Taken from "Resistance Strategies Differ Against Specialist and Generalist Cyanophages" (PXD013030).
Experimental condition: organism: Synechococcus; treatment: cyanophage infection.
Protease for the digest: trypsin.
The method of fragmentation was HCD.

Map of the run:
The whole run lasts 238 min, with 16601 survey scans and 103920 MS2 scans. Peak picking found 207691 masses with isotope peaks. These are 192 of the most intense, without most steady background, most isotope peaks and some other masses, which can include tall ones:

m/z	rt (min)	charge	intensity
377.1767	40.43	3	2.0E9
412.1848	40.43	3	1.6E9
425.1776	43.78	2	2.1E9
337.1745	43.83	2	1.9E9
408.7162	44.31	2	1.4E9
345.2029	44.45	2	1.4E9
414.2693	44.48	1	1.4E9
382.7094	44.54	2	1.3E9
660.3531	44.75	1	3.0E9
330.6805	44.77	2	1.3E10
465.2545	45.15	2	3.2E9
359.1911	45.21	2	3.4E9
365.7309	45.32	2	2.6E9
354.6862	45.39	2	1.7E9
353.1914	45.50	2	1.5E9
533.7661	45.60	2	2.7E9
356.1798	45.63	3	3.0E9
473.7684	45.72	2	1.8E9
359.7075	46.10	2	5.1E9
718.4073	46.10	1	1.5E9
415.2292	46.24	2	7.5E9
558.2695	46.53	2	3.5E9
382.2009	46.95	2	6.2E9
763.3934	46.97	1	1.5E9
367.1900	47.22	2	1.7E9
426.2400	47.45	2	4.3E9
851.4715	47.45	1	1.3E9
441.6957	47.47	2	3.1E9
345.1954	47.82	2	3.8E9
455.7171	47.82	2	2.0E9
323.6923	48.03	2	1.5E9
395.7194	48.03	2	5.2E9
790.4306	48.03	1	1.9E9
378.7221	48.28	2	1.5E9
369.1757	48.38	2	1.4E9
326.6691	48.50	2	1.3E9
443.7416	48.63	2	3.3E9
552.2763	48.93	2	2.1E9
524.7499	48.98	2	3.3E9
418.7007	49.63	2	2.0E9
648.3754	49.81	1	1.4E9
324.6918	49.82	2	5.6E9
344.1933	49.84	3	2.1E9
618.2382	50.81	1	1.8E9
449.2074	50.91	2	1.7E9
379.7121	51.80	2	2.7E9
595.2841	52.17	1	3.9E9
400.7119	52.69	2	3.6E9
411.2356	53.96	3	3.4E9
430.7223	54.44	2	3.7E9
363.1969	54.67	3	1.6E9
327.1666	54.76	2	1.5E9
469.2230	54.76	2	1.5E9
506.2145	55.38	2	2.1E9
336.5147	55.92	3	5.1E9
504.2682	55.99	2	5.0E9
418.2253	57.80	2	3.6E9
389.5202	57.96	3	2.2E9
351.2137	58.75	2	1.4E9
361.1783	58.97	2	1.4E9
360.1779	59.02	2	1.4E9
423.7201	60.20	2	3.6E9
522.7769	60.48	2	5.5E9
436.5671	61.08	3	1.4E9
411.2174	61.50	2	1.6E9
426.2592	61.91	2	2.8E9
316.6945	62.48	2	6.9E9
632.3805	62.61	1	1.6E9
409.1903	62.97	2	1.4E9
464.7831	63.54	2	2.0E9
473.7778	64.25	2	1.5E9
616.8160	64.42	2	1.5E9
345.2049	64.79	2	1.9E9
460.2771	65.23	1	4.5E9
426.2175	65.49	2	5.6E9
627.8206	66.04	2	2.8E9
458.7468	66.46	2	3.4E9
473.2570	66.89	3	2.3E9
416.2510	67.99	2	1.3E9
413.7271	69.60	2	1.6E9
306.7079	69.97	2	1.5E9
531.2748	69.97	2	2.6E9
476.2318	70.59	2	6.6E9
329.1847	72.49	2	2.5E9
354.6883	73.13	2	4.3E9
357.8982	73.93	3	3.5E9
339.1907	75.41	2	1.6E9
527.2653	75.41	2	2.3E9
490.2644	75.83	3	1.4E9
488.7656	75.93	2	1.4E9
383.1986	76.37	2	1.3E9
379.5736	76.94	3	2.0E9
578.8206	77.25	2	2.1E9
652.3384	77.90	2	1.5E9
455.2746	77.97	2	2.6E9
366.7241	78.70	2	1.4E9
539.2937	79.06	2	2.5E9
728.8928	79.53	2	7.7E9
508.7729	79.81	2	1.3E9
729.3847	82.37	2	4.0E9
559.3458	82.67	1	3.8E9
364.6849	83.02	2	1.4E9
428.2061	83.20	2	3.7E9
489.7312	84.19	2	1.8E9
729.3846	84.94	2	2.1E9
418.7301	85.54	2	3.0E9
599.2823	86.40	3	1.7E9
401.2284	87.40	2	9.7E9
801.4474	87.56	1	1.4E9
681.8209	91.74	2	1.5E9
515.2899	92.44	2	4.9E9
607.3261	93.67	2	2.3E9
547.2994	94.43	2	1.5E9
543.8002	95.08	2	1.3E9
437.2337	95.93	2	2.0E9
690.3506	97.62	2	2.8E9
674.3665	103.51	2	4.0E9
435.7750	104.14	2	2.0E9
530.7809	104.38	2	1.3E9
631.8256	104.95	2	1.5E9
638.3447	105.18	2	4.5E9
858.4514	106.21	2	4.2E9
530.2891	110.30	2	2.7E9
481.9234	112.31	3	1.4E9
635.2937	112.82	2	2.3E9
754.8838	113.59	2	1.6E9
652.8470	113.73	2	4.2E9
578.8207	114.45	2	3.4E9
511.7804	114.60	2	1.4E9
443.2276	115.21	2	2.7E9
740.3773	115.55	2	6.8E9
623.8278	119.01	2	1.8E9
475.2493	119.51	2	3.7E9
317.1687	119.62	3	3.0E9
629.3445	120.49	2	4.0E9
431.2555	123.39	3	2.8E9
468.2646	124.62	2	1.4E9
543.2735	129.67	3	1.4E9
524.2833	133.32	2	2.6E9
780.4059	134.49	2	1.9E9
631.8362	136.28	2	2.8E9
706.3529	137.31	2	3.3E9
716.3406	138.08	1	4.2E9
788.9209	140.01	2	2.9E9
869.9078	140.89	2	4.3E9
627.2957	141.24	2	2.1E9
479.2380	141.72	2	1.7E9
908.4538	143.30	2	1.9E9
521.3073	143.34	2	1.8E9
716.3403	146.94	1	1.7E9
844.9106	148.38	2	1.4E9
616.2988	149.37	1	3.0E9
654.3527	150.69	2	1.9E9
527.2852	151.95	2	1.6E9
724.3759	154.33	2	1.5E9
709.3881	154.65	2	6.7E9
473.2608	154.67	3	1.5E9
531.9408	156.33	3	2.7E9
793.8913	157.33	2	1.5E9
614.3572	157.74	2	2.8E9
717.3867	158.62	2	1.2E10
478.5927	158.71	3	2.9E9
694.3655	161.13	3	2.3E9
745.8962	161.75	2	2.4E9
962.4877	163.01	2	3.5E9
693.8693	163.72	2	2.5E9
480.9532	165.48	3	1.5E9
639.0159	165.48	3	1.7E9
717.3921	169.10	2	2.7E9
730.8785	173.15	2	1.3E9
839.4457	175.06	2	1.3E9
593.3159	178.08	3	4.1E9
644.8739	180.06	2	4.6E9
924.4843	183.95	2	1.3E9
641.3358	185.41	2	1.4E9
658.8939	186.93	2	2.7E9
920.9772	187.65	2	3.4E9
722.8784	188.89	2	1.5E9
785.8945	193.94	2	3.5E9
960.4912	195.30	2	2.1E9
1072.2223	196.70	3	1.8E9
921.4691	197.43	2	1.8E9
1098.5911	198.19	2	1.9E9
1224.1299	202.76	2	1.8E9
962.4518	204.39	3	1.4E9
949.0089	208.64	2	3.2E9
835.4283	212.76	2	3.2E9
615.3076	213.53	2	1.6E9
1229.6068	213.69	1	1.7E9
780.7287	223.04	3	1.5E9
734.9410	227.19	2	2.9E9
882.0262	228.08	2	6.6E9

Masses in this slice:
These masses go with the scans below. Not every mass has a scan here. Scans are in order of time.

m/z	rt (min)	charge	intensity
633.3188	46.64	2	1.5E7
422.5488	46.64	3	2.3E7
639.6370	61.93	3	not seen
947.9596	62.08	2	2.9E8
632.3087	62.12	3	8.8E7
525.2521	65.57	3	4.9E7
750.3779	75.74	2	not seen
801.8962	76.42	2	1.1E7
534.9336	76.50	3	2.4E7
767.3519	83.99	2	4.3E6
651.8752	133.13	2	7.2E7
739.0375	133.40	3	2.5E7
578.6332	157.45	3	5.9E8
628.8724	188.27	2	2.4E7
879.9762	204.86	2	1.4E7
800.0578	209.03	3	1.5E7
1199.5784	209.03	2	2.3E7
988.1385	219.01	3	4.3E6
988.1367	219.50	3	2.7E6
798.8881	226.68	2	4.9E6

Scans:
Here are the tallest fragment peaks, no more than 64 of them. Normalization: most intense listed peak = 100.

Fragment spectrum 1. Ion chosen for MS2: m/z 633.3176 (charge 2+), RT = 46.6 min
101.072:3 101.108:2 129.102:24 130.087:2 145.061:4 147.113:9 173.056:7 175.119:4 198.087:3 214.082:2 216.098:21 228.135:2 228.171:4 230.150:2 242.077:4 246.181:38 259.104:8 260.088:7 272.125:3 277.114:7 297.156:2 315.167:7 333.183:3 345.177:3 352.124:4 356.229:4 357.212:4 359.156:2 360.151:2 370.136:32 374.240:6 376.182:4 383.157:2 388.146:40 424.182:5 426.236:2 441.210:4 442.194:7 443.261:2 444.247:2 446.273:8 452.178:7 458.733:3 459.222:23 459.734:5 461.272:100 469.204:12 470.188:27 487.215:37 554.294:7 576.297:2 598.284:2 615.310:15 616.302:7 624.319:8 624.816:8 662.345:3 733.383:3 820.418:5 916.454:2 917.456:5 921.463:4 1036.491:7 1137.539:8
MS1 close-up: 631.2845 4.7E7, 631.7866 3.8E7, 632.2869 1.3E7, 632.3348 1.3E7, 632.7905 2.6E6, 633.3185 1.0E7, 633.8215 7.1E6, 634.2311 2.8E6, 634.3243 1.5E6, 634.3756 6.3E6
Top hit: KTDTSATVEASR [fairly high]
Ion assignments: 624.816 -> precursor-H2O²⁺ iso1 | 624.319 -> precursor-H2O²⁺ | 1137.539 -> y11 | 1036.491 -> y10 | 820.418 -> y8 | 175.119 -> y1 | 921.463 -> y9 | 733.383 -> y7 | 345.177 -> b3 | 662.345 -> y6 | 101.108 -> a1 | 230.150 -> b2

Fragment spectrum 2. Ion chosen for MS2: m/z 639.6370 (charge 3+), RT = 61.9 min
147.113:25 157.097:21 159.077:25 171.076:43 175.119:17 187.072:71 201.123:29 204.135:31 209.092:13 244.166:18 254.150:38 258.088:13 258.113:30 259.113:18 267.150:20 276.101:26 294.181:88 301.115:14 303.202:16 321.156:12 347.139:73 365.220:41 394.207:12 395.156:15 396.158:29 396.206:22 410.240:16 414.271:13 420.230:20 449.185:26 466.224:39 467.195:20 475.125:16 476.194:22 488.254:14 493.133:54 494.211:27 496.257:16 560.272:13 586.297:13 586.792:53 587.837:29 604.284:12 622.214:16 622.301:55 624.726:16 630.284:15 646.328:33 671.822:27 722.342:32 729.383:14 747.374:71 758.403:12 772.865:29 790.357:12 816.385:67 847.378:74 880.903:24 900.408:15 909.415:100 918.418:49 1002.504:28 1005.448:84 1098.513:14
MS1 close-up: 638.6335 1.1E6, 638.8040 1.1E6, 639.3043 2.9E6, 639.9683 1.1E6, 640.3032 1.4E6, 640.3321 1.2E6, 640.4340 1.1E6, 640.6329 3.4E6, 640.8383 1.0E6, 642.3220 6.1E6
Top hit: no peptide assigned

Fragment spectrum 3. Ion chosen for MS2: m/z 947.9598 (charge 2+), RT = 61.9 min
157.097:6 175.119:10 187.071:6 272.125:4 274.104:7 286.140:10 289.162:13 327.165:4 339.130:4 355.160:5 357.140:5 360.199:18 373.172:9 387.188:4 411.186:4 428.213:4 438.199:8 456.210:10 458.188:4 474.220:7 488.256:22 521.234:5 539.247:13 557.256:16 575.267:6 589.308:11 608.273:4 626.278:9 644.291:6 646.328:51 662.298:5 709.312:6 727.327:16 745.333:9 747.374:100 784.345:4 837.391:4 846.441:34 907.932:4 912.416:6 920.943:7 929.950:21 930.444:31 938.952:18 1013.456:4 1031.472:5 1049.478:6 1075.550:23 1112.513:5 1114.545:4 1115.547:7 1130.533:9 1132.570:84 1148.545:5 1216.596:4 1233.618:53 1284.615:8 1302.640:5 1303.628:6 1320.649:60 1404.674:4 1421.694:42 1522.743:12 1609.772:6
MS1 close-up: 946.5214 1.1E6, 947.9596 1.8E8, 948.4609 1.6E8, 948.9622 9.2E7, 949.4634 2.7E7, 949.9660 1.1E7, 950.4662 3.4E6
Top hit: VGESTTSTGQTVTGTQANR [high]
Ion assignments: 747.374 -> y7 | 1132.570 -> y11 | 1320.649 -> y13 | 1233.618 -> y12 | 646.328 -> y6 | 1421.694 -> y14 | 846.441 -> y8 | 1075.550 -> y10 | 488.256 -> y4 | 360.199 -> y3 | 938.952 -> precursor-H2O²⁺ | 557.256 -> b6-H2O | 289.162 -> y2 | 1522.743 -> y15 | 589.308 -> y5 | 175.119 -> y1 | 456.210 -> b5-H2O | 286.140 -> b3 | 1130.533 -> b12-H2O | 745.333 -> b8-H2O | 373.172 -> b4 | 274.104 -> internal GES | 1115.547 -> y11-NH3 | 474.220 -> b5 | 1049.478 -> b11 | 1303.628 -> y13-NH3 | 157.097 -> b2 | 187.071 -> internal GE | 644.291 -> b7-H2O | 575.267 -> b6 | 1609.772 -> y16 | 1031.472 -> b11-H2O | 355.160 -> b4-H2O | 1148.545 -> b12 | 1302.640 -> y13-H2O | 662.298 -> b7 | 1404.674 -> y14-NH3 | 1216.596 -> y12-NH3

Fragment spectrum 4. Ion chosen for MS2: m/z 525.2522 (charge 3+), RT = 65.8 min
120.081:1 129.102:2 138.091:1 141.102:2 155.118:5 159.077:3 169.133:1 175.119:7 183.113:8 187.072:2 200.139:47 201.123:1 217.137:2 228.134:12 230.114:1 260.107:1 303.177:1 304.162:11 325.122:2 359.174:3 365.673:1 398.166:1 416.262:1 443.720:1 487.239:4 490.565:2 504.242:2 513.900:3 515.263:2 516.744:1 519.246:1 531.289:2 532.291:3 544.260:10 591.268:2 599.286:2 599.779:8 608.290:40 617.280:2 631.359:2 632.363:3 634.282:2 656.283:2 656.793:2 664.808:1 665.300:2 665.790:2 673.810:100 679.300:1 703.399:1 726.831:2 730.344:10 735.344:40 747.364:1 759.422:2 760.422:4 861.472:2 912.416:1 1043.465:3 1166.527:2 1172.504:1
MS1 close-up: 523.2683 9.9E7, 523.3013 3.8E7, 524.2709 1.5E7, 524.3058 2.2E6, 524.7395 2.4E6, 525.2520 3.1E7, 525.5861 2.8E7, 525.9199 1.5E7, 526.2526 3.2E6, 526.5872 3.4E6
Top hit: NLMQNSRPEAEER [high]
Ion assignments: 673.810 -> y11²⁺ | 200.139 -> a2 | 608.290 -> y10²⁺ | 228.134 -> b2 | 304.162 -> y2 | 544.260 -> y9²⁺ | 730.344 -> y6 | 599.779 -> y10-NH3²⁺ | 175.119 -> y1 | 487.239 -> b4 | 359.174 -> b3 | 504.242 -> y4 | 665.300 -> y11-NH3²⁺ | 599.286 -> y10-H2O²⁺ | 260.107 -> internal MQ | 443.720 -> y7²⁺ | 365.673 -> y6²⁺ | 519.246 -> precursor-H2O³⁺ | 664.808 -> y11-H2O²⁺

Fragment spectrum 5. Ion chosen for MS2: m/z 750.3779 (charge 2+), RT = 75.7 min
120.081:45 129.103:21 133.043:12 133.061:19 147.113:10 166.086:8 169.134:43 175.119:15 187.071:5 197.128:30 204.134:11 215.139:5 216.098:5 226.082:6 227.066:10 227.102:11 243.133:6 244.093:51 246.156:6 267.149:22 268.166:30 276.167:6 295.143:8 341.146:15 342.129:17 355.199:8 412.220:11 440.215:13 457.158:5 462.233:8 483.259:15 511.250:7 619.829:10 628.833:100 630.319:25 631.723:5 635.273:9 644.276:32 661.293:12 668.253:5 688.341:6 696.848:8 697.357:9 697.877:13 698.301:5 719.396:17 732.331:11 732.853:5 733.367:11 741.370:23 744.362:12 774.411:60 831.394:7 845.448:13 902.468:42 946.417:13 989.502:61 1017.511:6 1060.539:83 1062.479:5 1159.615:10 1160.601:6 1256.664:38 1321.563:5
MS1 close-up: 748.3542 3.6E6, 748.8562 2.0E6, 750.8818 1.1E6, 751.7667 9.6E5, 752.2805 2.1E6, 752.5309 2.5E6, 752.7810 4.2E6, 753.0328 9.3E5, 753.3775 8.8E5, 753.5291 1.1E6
Top hit: DQPVASGAPNSSITR [high]
Ion assignments: 628.833 -> y13²⁺ | 1060.539 -> y11 | 989.502 -> y10 | 774.411 -> y7 | 244.093 -> b2 | 169.134 -> internal PV-CO | 902.468 -> y9 | 1256.664 -> y13 | 197.128 -> internal PV | 268.166 -> internal PVA | 741.370 -> precursor-H2O²⁺ | 341.146 -> b3 | 175.119 -> y1 | 483.259 -> a5 | 440.215 -> b4 | 845.448 -> y8 | 412.220 -> a4 | 619.829 -> y13-H2O²⁺ | 1159.615 -> y12 | 227.066 -> b2-NH3 | 355.199 -> internal PVAS | 511.250 -> b5 | 226.082 -> b2-H2O | 276.167 -> y2 | 215.139 -> internal IT | 216.098 -> a2

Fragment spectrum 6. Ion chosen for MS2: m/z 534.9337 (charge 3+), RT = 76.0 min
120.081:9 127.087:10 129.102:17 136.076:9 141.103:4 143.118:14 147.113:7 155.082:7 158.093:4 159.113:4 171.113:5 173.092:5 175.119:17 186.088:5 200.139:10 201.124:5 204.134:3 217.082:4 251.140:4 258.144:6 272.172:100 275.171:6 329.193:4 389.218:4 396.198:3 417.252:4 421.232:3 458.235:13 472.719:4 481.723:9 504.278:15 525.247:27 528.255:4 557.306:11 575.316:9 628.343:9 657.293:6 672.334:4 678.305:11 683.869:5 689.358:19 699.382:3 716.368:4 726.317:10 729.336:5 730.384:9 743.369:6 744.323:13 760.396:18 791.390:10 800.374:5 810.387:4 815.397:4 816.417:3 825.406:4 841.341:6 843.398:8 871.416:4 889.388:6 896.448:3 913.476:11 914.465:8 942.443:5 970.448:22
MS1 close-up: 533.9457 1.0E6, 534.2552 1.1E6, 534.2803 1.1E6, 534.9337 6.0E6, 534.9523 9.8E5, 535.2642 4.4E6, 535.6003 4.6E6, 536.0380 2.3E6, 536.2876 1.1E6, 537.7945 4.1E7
Top hit: GRDQAESVANASLER [high]
Ion assignments: 689.358 -> y6 | 760.396 -> y7 | 175.119 -> y1 | 504.278 -> y4 | 744.323 -> b7 | 557.306 -> y5-H2O | 726.317 -> b7-H2O | 575.316 -> y5 | 843.398 -> b8 | 657.293 -> b6 | 743.369 -> y7-NH3 | 258.144 -> internal SVA | 528.255 -> b5 | 158.093 -> y1-NH3 | 815.397 -> a8 | 672.334 -> y6-NH3 | 421.232 -> y8-H2O²⁺

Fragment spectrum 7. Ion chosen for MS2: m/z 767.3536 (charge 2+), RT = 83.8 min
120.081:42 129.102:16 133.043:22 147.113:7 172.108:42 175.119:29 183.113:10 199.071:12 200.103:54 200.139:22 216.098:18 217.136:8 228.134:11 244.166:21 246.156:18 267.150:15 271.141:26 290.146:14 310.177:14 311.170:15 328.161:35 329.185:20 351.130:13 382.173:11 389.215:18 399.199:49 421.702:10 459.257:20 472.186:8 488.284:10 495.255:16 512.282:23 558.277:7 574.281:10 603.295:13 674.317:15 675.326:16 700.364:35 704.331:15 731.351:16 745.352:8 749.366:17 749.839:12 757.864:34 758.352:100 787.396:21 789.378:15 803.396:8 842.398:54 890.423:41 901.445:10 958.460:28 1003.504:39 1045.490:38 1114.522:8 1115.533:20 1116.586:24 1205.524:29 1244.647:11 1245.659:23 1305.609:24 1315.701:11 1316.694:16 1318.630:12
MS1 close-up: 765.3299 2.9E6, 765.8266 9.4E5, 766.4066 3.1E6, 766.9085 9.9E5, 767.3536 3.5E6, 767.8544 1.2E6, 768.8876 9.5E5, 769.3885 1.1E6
Top hit: QSLC(cam)SGNSPDVVDR [high]
Ion assignments: 758.352 -> precursor-H2O²⁺ | 1045.490 -> y10 | 700.364 -> y6 | 175.119 -> y1 | 1205.524 -> y11 | 958.460 -> y9 | 133.043 -> imm. C(cam) | 787.396 -> y7 | 329.185 -> b3 | 216.098 -> b2 | 389.215 -> y3 | 311.170 -> b3-H2O | 290.146 -> y2 | 199.071 -> b2-NH3 | 901.445 -> y8 | 488.284 -> y4 | 472.186 -> b4-NH3

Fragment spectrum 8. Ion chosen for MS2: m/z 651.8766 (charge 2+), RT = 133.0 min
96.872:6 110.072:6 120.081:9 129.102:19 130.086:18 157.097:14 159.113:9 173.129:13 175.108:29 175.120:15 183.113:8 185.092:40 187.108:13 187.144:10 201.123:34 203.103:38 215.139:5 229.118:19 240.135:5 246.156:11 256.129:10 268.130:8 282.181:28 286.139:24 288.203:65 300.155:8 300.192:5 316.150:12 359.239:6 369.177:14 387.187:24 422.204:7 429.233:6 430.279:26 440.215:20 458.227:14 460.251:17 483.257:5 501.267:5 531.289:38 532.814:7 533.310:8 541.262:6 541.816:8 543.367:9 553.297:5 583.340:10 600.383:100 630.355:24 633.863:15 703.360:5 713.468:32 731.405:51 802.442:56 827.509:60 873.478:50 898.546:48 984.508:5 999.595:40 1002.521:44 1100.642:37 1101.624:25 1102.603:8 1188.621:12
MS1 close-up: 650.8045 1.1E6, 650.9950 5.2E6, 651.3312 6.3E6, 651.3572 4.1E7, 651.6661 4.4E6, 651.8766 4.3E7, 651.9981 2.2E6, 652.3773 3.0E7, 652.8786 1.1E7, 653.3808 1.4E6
Top hit: TTTTANLGIALAR [high]
Ion assignments: 600.383 -> y6 | 827.509 -> y8 | 898.546 -> y9 | 185.092 -> b2-H2O | 999.595 -> y10 | 203.103 -> b2 | 1100.642 -> y11 | 713.468 -> y7 | 175.108 -> a2 | 430.279 -> y4 | 286.139 -> b3-H2O | 387.187 -> b4-H2O | 175.120 -> y1 | 458.227 -> b5-H2O | 246.156 -> y2 | 543.367 -> y5 | 541.816 -> y11-H2O²⁺ | 359.239 -> y3 | 703.360 -> b7
Another precursor seems to contribute: ISVEAATVAGDIR, 2+, precursor 651.36. Ions: 201.123 -> b2 | 288.203 -> y2 | 300.192 -> b3 | 429.233 -> b4 | 460.251 -> y4 | 531.289 -> y5 | 630.355 -> y6 | 731.405 -> y7 | 802.442 -> y8 | 873.478 -> y9 | 1002.521 -> y10 | 1188.621 -> y12

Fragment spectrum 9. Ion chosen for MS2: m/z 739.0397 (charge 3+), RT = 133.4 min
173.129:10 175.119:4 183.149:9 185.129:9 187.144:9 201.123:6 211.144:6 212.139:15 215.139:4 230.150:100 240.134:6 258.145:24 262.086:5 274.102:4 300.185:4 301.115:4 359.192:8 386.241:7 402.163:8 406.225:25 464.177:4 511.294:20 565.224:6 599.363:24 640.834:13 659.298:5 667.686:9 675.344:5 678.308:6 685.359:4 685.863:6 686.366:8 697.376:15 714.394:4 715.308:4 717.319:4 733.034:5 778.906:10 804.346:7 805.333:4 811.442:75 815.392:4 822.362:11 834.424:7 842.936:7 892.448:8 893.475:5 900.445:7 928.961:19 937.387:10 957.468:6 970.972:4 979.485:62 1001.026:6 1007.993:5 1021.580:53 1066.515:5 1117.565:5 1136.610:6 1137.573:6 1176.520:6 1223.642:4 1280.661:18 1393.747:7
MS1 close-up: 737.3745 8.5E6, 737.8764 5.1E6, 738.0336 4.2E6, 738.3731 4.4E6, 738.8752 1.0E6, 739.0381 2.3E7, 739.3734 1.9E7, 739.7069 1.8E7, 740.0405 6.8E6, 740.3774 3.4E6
Top hit: (cam)-SLTGDQYLGSDPLPDGRPAAK [low]
Ion assignments: 230.150 -> a2 | 811.442 -> y8 | 979.485 -> y19²⁺ | 1021.580 -> y10 | 406.225 -> y8²⁺ | 599.363 -> y6 | 258.145 -> b2 | 511.294 -> y10²⁺ | 928.961 -> y18²⁺ | 1280.661 -> y13 | 697.376 -> y14²⁺ | 640.834 -> y13²⁺ | 822.362 -> b7 | 778.906 -> y15²⁺ | 183.149 -> internal PL-CO | 187.144 -> internal LT-CO | 359.192 -> b3 | 402.163 -> internal TGDQ | 1393.747 -> y14 | 804.346 -> b7-H2O | 842.936 -> y16²⁺ | 900.445 -> y17²⁺ | 386.241 -> y4 | 834.424 -> y16-NH3²⁺ | 240.134 -> b2-H2O | 211.144 -> internal PL | 201.123 -> y2-NH3 | 1136.610 -> y11 | 1176.520 -> b11-H2O | 733.034 -> precursor-H2O³⁺ | 659.298 -> b6 | 215.139 -> internal LT | 1223.642 -> y12 | 970.972 -> y19-NH3²⁺ | 805.333 -> b7-NH3 | 300.185 -> y6²⁺ | 714.394 -> y7 | 274.102 -> internal TGD | 301.115 -> internal GDQ | 464.177 -> internal GDQY

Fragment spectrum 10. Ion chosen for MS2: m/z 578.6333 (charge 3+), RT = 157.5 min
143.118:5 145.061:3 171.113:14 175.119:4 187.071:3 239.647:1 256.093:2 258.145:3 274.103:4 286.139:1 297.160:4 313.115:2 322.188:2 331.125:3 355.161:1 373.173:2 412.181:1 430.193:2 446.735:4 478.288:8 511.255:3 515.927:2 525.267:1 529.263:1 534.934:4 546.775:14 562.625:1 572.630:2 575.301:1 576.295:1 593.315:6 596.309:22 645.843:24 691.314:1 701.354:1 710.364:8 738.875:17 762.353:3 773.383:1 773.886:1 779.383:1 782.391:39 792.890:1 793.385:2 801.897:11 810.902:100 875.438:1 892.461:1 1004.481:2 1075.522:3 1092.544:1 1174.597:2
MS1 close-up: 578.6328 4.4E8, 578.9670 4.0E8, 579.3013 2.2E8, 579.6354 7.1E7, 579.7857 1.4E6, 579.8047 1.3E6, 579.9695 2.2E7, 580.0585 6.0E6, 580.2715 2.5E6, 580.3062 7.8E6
Top hit: IGSGEVVAELADDRFR [high]
Ion assignments: 810.902 -> y15²⁺ | 782.391 -> y14²⁺ | 645.843 -> y11²⁺ | 596.309 -> y10²⁺ | 738.875 -> y13²⁺ | 171.113 -> b2 | 546.775 -> y9²⁺ | 801.897 -> y15-H2O²⁺ | 478.288 -> y3 | 710.364 -> y12²⁺ | 593.315 -> y4 | 143.118 -> a2 | 446.735 -> y7²⁺ | 274.103 -> internal SGE | 175.119 -> y1 | 297.160 -> y4²⁺ | 511.255 -> y8²⁺ | 331.125 -> internal GSGE | 1075.522 -> y9-NH3 | 187.071 -> internal GE | 145.061 -> internal GS | 258.145 -> b3 | 762.353 -> y6-NH3 | 572.630 -> precursor-H2O³⁺ | 373.173 -> internal SGEV | 256.093 -> internal SGE-H2O | 1004.481 -> y8-NH3 | 322.188 -> y2 | 773.886 -> y14-H2O²⁺ iso1 | 779.383 -> y6 | 875.438 -> y7-NH3 | 286.139 -> internal GEV | 691.314 -> y5-NH3 | 239.647 -> y3²⁺ | 773.383 -> y14-H2O²⁺ | 701.354 -> y12-H2O²⁺ | 575.301 -> y4-H2O | 525.267 -> b6-H2O | 1092.544 -> y9 | 892.461 -> y7

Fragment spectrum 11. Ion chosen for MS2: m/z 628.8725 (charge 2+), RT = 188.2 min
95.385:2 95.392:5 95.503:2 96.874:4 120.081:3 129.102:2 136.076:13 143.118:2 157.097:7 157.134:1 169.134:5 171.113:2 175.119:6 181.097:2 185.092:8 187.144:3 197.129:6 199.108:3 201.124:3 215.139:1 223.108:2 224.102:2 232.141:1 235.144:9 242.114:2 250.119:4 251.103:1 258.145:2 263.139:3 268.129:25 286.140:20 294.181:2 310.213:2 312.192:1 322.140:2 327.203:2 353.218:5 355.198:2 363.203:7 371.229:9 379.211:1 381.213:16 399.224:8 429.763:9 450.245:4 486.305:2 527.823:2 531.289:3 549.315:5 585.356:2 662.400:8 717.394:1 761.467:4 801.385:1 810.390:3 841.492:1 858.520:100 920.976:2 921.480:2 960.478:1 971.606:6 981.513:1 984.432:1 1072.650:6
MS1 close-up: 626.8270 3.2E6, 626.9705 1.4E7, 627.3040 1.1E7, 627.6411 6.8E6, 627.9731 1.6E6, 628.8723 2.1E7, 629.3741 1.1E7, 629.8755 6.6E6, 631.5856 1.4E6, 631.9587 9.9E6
Top hit: SPTLPVIVAFGR [high]
Ion assignments: 858.520 -> y8 | 268.129 -> b3-H2O | 286.140 -> b3 | 381.213 -> b4-H2O | 371.229 -> a4 | 429.763 -> y8²⁺ | 185.092 -> b2 | 662.400 -> y6 | 399.224 -> b4 | 157.097 -> a2 | 1072.650 -> y10 | 197.129 -> internal PV | 175.119 -> y1 | 971.606 -> y9 | 169.134 -> internal PV-CO | 549.315 -> y5 | 450.245 -> y4 | 761.467 -> y7 | 187.144 -> internal TL-CO | 199.108 -> internal PT | 120.081 -> imm. F | 294.181 -> internal PTL-H2O | 310.213 -> internal LPV | 258.145 -> a3 | 143.118 -> internal VA-CO | 527.823 -> y10-H2O²⁺ | 181.097 -> internal PT-H2O | 486.305 -> y9²⁺ | 171.113 -> internal VA | 585.356 -> y11²⁺ | 215.139 -> internal TL | 379.211 -> y3 | 232.141 -> y2 | 312.192 -> internal PTL | 841.492 -> y8-NH3

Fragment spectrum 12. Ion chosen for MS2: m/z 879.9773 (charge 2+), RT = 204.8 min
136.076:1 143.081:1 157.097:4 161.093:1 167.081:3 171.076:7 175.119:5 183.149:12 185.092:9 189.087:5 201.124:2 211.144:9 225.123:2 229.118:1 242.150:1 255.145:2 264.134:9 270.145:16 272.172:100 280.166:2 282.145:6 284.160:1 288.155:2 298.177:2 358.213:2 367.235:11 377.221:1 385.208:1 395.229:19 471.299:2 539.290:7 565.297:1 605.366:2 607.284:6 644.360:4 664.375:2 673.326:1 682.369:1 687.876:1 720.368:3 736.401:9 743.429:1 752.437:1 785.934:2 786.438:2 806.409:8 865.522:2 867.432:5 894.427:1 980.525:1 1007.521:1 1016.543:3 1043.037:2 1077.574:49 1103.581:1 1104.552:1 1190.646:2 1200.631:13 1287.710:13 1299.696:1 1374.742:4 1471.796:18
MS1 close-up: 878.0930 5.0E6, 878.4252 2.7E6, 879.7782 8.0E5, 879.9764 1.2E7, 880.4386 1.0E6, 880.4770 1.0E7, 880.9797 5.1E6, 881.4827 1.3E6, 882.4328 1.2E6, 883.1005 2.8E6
Top hit: STVPSPIPIFIGYDPR [high]
Ion assignments: 272.172 -> y2 | 1077.574 -> y9 | 395.229 -> internal PSPI | 1471.796 -> y13 | 270.145 -> b3-H2O | 1287.710 -> y11 | 183.149 -> internal PI-CO | 211.144 -> internal PI | 185.092 -> internal PS | 736.401 -> y13²⁺ | 264.134 -> internal PSP-H2O | 539.290 -> y9²⁺ | 171.076 -> b2-H2O | 282.145 -> internal PSP | 607.284 -> y5 | 867.432 -> y7 | 189.087 -> b2 | 175.119 -> y1 | 1374.742 -> y12 | 157.097 -> internal PS-CO | 644.360 -> y11²⁺ | 167.081 -> internal PS-H2O | 720.368 -> y6 | 298.177 -> internal TVP | 288.155 -> b3 | 358.213 -> internal PIF | 471.299 -> internal IPIF | 280.166 -> internal TVP-H2O | 786.438 -> y14²⁺ iso1 | 201.124 -> internal TV | 605.366 -> internal PSPIPI | 785.934 -> y14²⁺ | 255.145 -> y2-NH3 | 136.076 -> imm. Y | 284.160 -> internal VPS | 980.525 -> y8 | 687.876 -> y12²⁺ | 161.093 -> a2 | 385.208 -> b4

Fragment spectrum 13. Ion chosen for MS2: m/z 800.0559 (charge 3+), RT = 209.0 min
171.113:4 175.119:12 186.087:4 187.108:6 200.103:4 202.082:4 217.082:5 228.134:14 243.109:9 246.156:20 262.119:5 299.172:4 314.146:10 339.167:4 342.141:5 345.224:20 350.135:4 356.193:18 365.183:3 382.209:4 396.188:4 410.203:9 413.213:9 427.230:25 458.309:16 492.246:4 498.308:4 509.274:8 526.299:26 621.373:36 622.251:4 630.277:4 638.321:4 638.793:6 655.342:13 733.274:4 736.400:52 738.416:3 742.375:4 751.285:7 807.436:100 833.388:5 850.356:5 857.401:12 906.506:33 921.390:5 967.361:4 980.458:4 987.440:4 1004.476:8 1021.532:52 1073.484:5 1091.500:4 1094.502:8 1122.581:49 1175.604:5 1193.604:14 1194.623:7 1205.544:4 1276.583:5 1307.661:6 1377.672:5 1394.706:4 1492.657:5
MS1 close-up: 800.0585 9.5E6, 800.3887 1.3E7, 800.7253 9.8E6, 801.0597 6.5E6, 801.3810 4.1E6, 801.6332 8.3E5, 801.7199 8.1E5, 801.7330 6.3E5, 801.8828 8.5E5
Top hit: LNQAVESDFSNATDVADYLVAR [high]
Ion assignments: 807.436 -> y7 | 1021.532 -> y9 | 736.400 -> y6 | 1122.581 -> y10 | 621.373 -> y5 | 906.506 -> y8 | 526.299 -> b5 | 427.230 -> b4 | 246.156 -> y2 | 345.224 -> y3 | 356.193 -> b3 | 458.309 -> y4 | 228.134 -> b2 | 655.342 -> b6 | 857.401 -> b8 | 175.119 -> y1 | 314.146 -> internal NQA | 410.203 -> b4-NH3 | 243.109 -> internal NQ | 413.213 -> internal NQAV | 1004.476 -> b9 | 509.274 -> b5-NH3 | 1307.661 -> y12 | 1276.583 -> b12 | 217.082 -> internal ES | 1073.484 -> b10-H2O | 1492.657 -> b14 | 1175.604 -> y11-H2O | 1377.672 -> y13-NH3 | 498.308 -> a5 | 202.082 -> internal SN | 339.167 -> b3-NH3 | 350.135 -> internal SDF | 200.103 -> internal QA | 638.321 -> b6-NH3 | 742.375 -> b7 | 299.172 -> internal QAV | 1091.500 -> b10 | 186.087 -> internal NA | 171.113 -> internal AV | 987.440 -> b9-NH3 | 1205.544 -> b11

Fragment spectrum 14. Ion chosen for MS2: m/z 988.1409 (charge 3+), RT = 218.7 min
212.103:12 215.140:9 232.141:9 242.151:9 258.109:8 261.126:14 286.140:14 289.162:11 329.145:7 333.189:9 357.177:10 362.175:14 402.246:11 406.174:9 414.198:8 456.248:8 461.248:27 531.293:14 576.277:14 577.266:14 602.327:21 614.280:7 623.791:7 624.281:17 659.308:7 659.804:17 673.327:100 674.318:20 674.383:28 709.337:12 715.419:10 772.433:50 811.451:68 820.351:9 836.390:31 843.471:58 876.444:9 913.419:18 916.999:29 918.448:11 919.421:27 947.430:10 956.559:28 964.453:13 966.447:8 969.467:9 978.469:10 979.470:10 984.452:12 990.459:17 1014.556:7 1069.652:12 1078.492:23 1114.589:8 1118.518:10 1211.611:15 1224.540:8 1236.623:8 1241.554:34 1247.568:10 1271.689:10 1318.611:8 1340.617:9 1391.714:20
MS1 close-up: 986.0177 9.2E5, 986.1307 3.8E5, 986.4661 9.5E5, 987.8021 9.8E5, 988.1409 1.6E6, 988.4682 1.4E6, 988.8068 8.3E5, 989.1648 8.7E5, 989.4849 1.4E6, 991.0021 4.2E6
Top hit: M(diox)ITYC(cam)LVAGGTGPM(ox)DDYLIAGLAEINR [very low]
Ion assignments: 843.471 -> y8 | 772.433 -> y7 | 956.559 -> y9 | 602.327 -> y5 | 913.419 -> b7 | 1211.611 -> y23²⁺ | 531.293 -> y4 | 984.452 -> b8 | 1069.652 -> y10 | 289.162 -> y2 | 402.246 -> y3 | 715.419 -> y6 | 357.177 -> internal EIN | 242.151 -> internal IAG | 966.447 -> b8-H2O

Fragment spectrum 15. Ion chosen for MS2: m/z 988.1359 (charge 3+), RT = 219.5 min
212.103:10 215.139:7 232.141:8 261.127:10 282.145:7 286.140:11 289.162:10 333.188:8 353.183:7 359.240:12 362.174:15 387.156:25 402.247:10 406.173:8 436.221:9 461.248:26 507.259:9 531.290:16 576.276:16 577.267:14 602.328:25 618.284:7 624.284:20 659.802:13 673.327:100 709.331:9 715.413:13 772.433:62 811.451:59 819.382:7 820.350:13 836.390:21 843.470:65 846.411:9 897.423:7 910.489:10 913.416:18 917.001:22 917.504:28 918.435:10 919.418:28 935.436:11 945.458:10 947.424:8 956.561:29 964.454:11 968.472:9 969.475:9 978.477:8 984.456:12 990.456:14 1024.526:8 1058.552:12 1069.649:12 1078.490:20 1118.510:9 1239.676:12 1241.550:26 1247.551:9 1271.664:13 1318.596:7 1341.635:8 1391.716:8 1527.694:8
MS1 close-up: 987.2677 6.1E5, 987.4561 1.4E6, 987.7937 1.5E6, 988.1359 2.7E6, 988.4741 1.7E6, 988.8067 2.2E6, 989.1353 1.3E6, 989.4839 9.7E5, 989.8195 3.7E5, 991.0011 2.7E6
Top hit: M(ox)ITYC(cam)LVAGGTGPM(diox)DDYLIAGLAEINR [medium]
Ion assignments: 843.470 -> y8 | 772.433 -> y7 | 956.561 -> y9 | 602.328 -> y5 | 531.290 -> y4 | 362.174 -> b3 | 715.413 -> y6 | 1069.649 -> y10 | 402.247 -> y3 | 261.127 -> b2 | 289.162 -> y2 | 969.475 -> y18²⁺ | 968.472 -> b8 | 897.423 -> b7

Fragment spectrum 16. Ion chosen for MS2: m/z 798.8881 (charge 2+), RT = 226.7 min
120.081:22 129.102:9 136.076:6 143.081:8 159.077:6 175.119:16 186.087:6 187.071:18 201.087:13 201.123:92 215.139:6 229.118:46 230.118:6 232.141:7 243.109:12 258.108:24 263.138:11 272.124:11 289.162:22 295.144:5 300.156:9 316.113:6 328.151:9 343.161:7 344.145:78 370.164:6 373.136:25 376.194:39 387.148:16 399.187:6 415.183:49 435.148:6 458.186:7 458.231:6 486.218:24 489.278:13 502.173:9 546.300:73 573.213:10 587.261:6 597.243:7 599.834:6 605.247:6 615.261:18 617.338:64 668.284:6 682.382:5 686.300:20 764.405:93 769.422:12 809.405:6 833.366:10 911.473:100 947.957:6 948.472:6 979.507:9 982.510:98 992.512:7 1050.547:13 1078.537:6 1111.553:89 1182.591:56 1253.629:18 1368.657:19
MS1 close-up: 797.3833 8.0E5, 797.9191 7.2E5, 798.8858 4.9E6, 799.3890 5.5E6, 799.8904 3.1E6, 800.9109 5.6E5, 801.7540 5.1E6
Top hit: DIDAAEAFFAGLSGGR [high]
Ion assignments: 911.473 -> y9 | 982.510 -> y10 | 764.405 -> y8 | 201.123 -> a2 | 1111.553 -> y11 | 344.145 -> b3 | 546.300 -> y6 | 617.338 -> y7 | 1182.591 -> y12 | 415.183 -> b4 | 229.118 -> b2 | 376.194 -> y4 | 486.218 -> b5 | 258.108 -> internal DAA | 120.081 -> imm. F | 289.162 -> y3 | 686.300 -> b7 | 1368.657 -> y14 | 615.261 -> b6 | 187.071 -> internal DA | 1253.629 -> y13 | 387.148 -> internal DAAE | 175.119 -> y1 | 201.087 -> internal AE | 489.278 -> y5 | 272.124 -> internal AAE | 833.366 -> b8 | 300.156 -> internal IDA | 143.081 -> internal AA | 232.141 -> y2 | 343.161 -> internal AAEA | 159.077 -> internal DA-CO | 668.284 -> b7-H2O | 295.144 -> internal FF

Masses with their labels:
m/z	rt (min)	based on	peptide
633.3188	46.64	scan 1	KTDTSATVEASR
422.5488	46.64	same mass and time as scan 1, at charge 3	KTDTSATVEASR
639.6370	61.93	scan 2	unlabelled
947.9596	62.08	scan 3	VGESTTSTGQTVTGTQANR
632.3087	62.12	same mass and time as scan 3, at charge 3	VGESTTSTGQTVTGTQANR
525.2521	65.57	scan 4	NLMQNSRPEAEER
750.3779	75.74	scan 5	DQPVASGAPNSSITR
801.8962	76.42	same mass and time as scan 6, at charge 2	GRDQAESVANASLER
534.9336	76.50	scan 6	GRDQAESVANASLER
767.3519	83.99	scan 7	QSLC(cam)SGNSPDVVDR
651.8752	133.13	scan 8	TTTTANLGIALAR
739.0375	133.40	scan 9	(cam)-SLTGDQYLGSDPLPDGRPAAK (uncertain)
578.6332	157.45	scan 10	IGSGEVVAELADDRFR
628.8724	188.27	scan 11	SPTLPVIVAFGR
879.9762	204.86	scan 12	STVPSPIPIFIGYDPR
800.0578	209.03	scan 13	LNQAVESDFSNATDVADYLVAR
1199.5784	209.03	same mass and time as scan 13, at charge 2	LNQAVESDFSNATDVADYLVAR
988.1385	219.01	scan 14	M(diox)ITYC(cam)LVAGGTGPM(ox)DDYLIAGLAEINR (only a guess)
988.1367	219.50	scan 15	M(ox)ITYC(cam)LVAGGTGPM(diox)DDYLIAGLAEINR (uncertain)
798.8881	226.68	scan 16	DIDAAEAFFAGLSGGR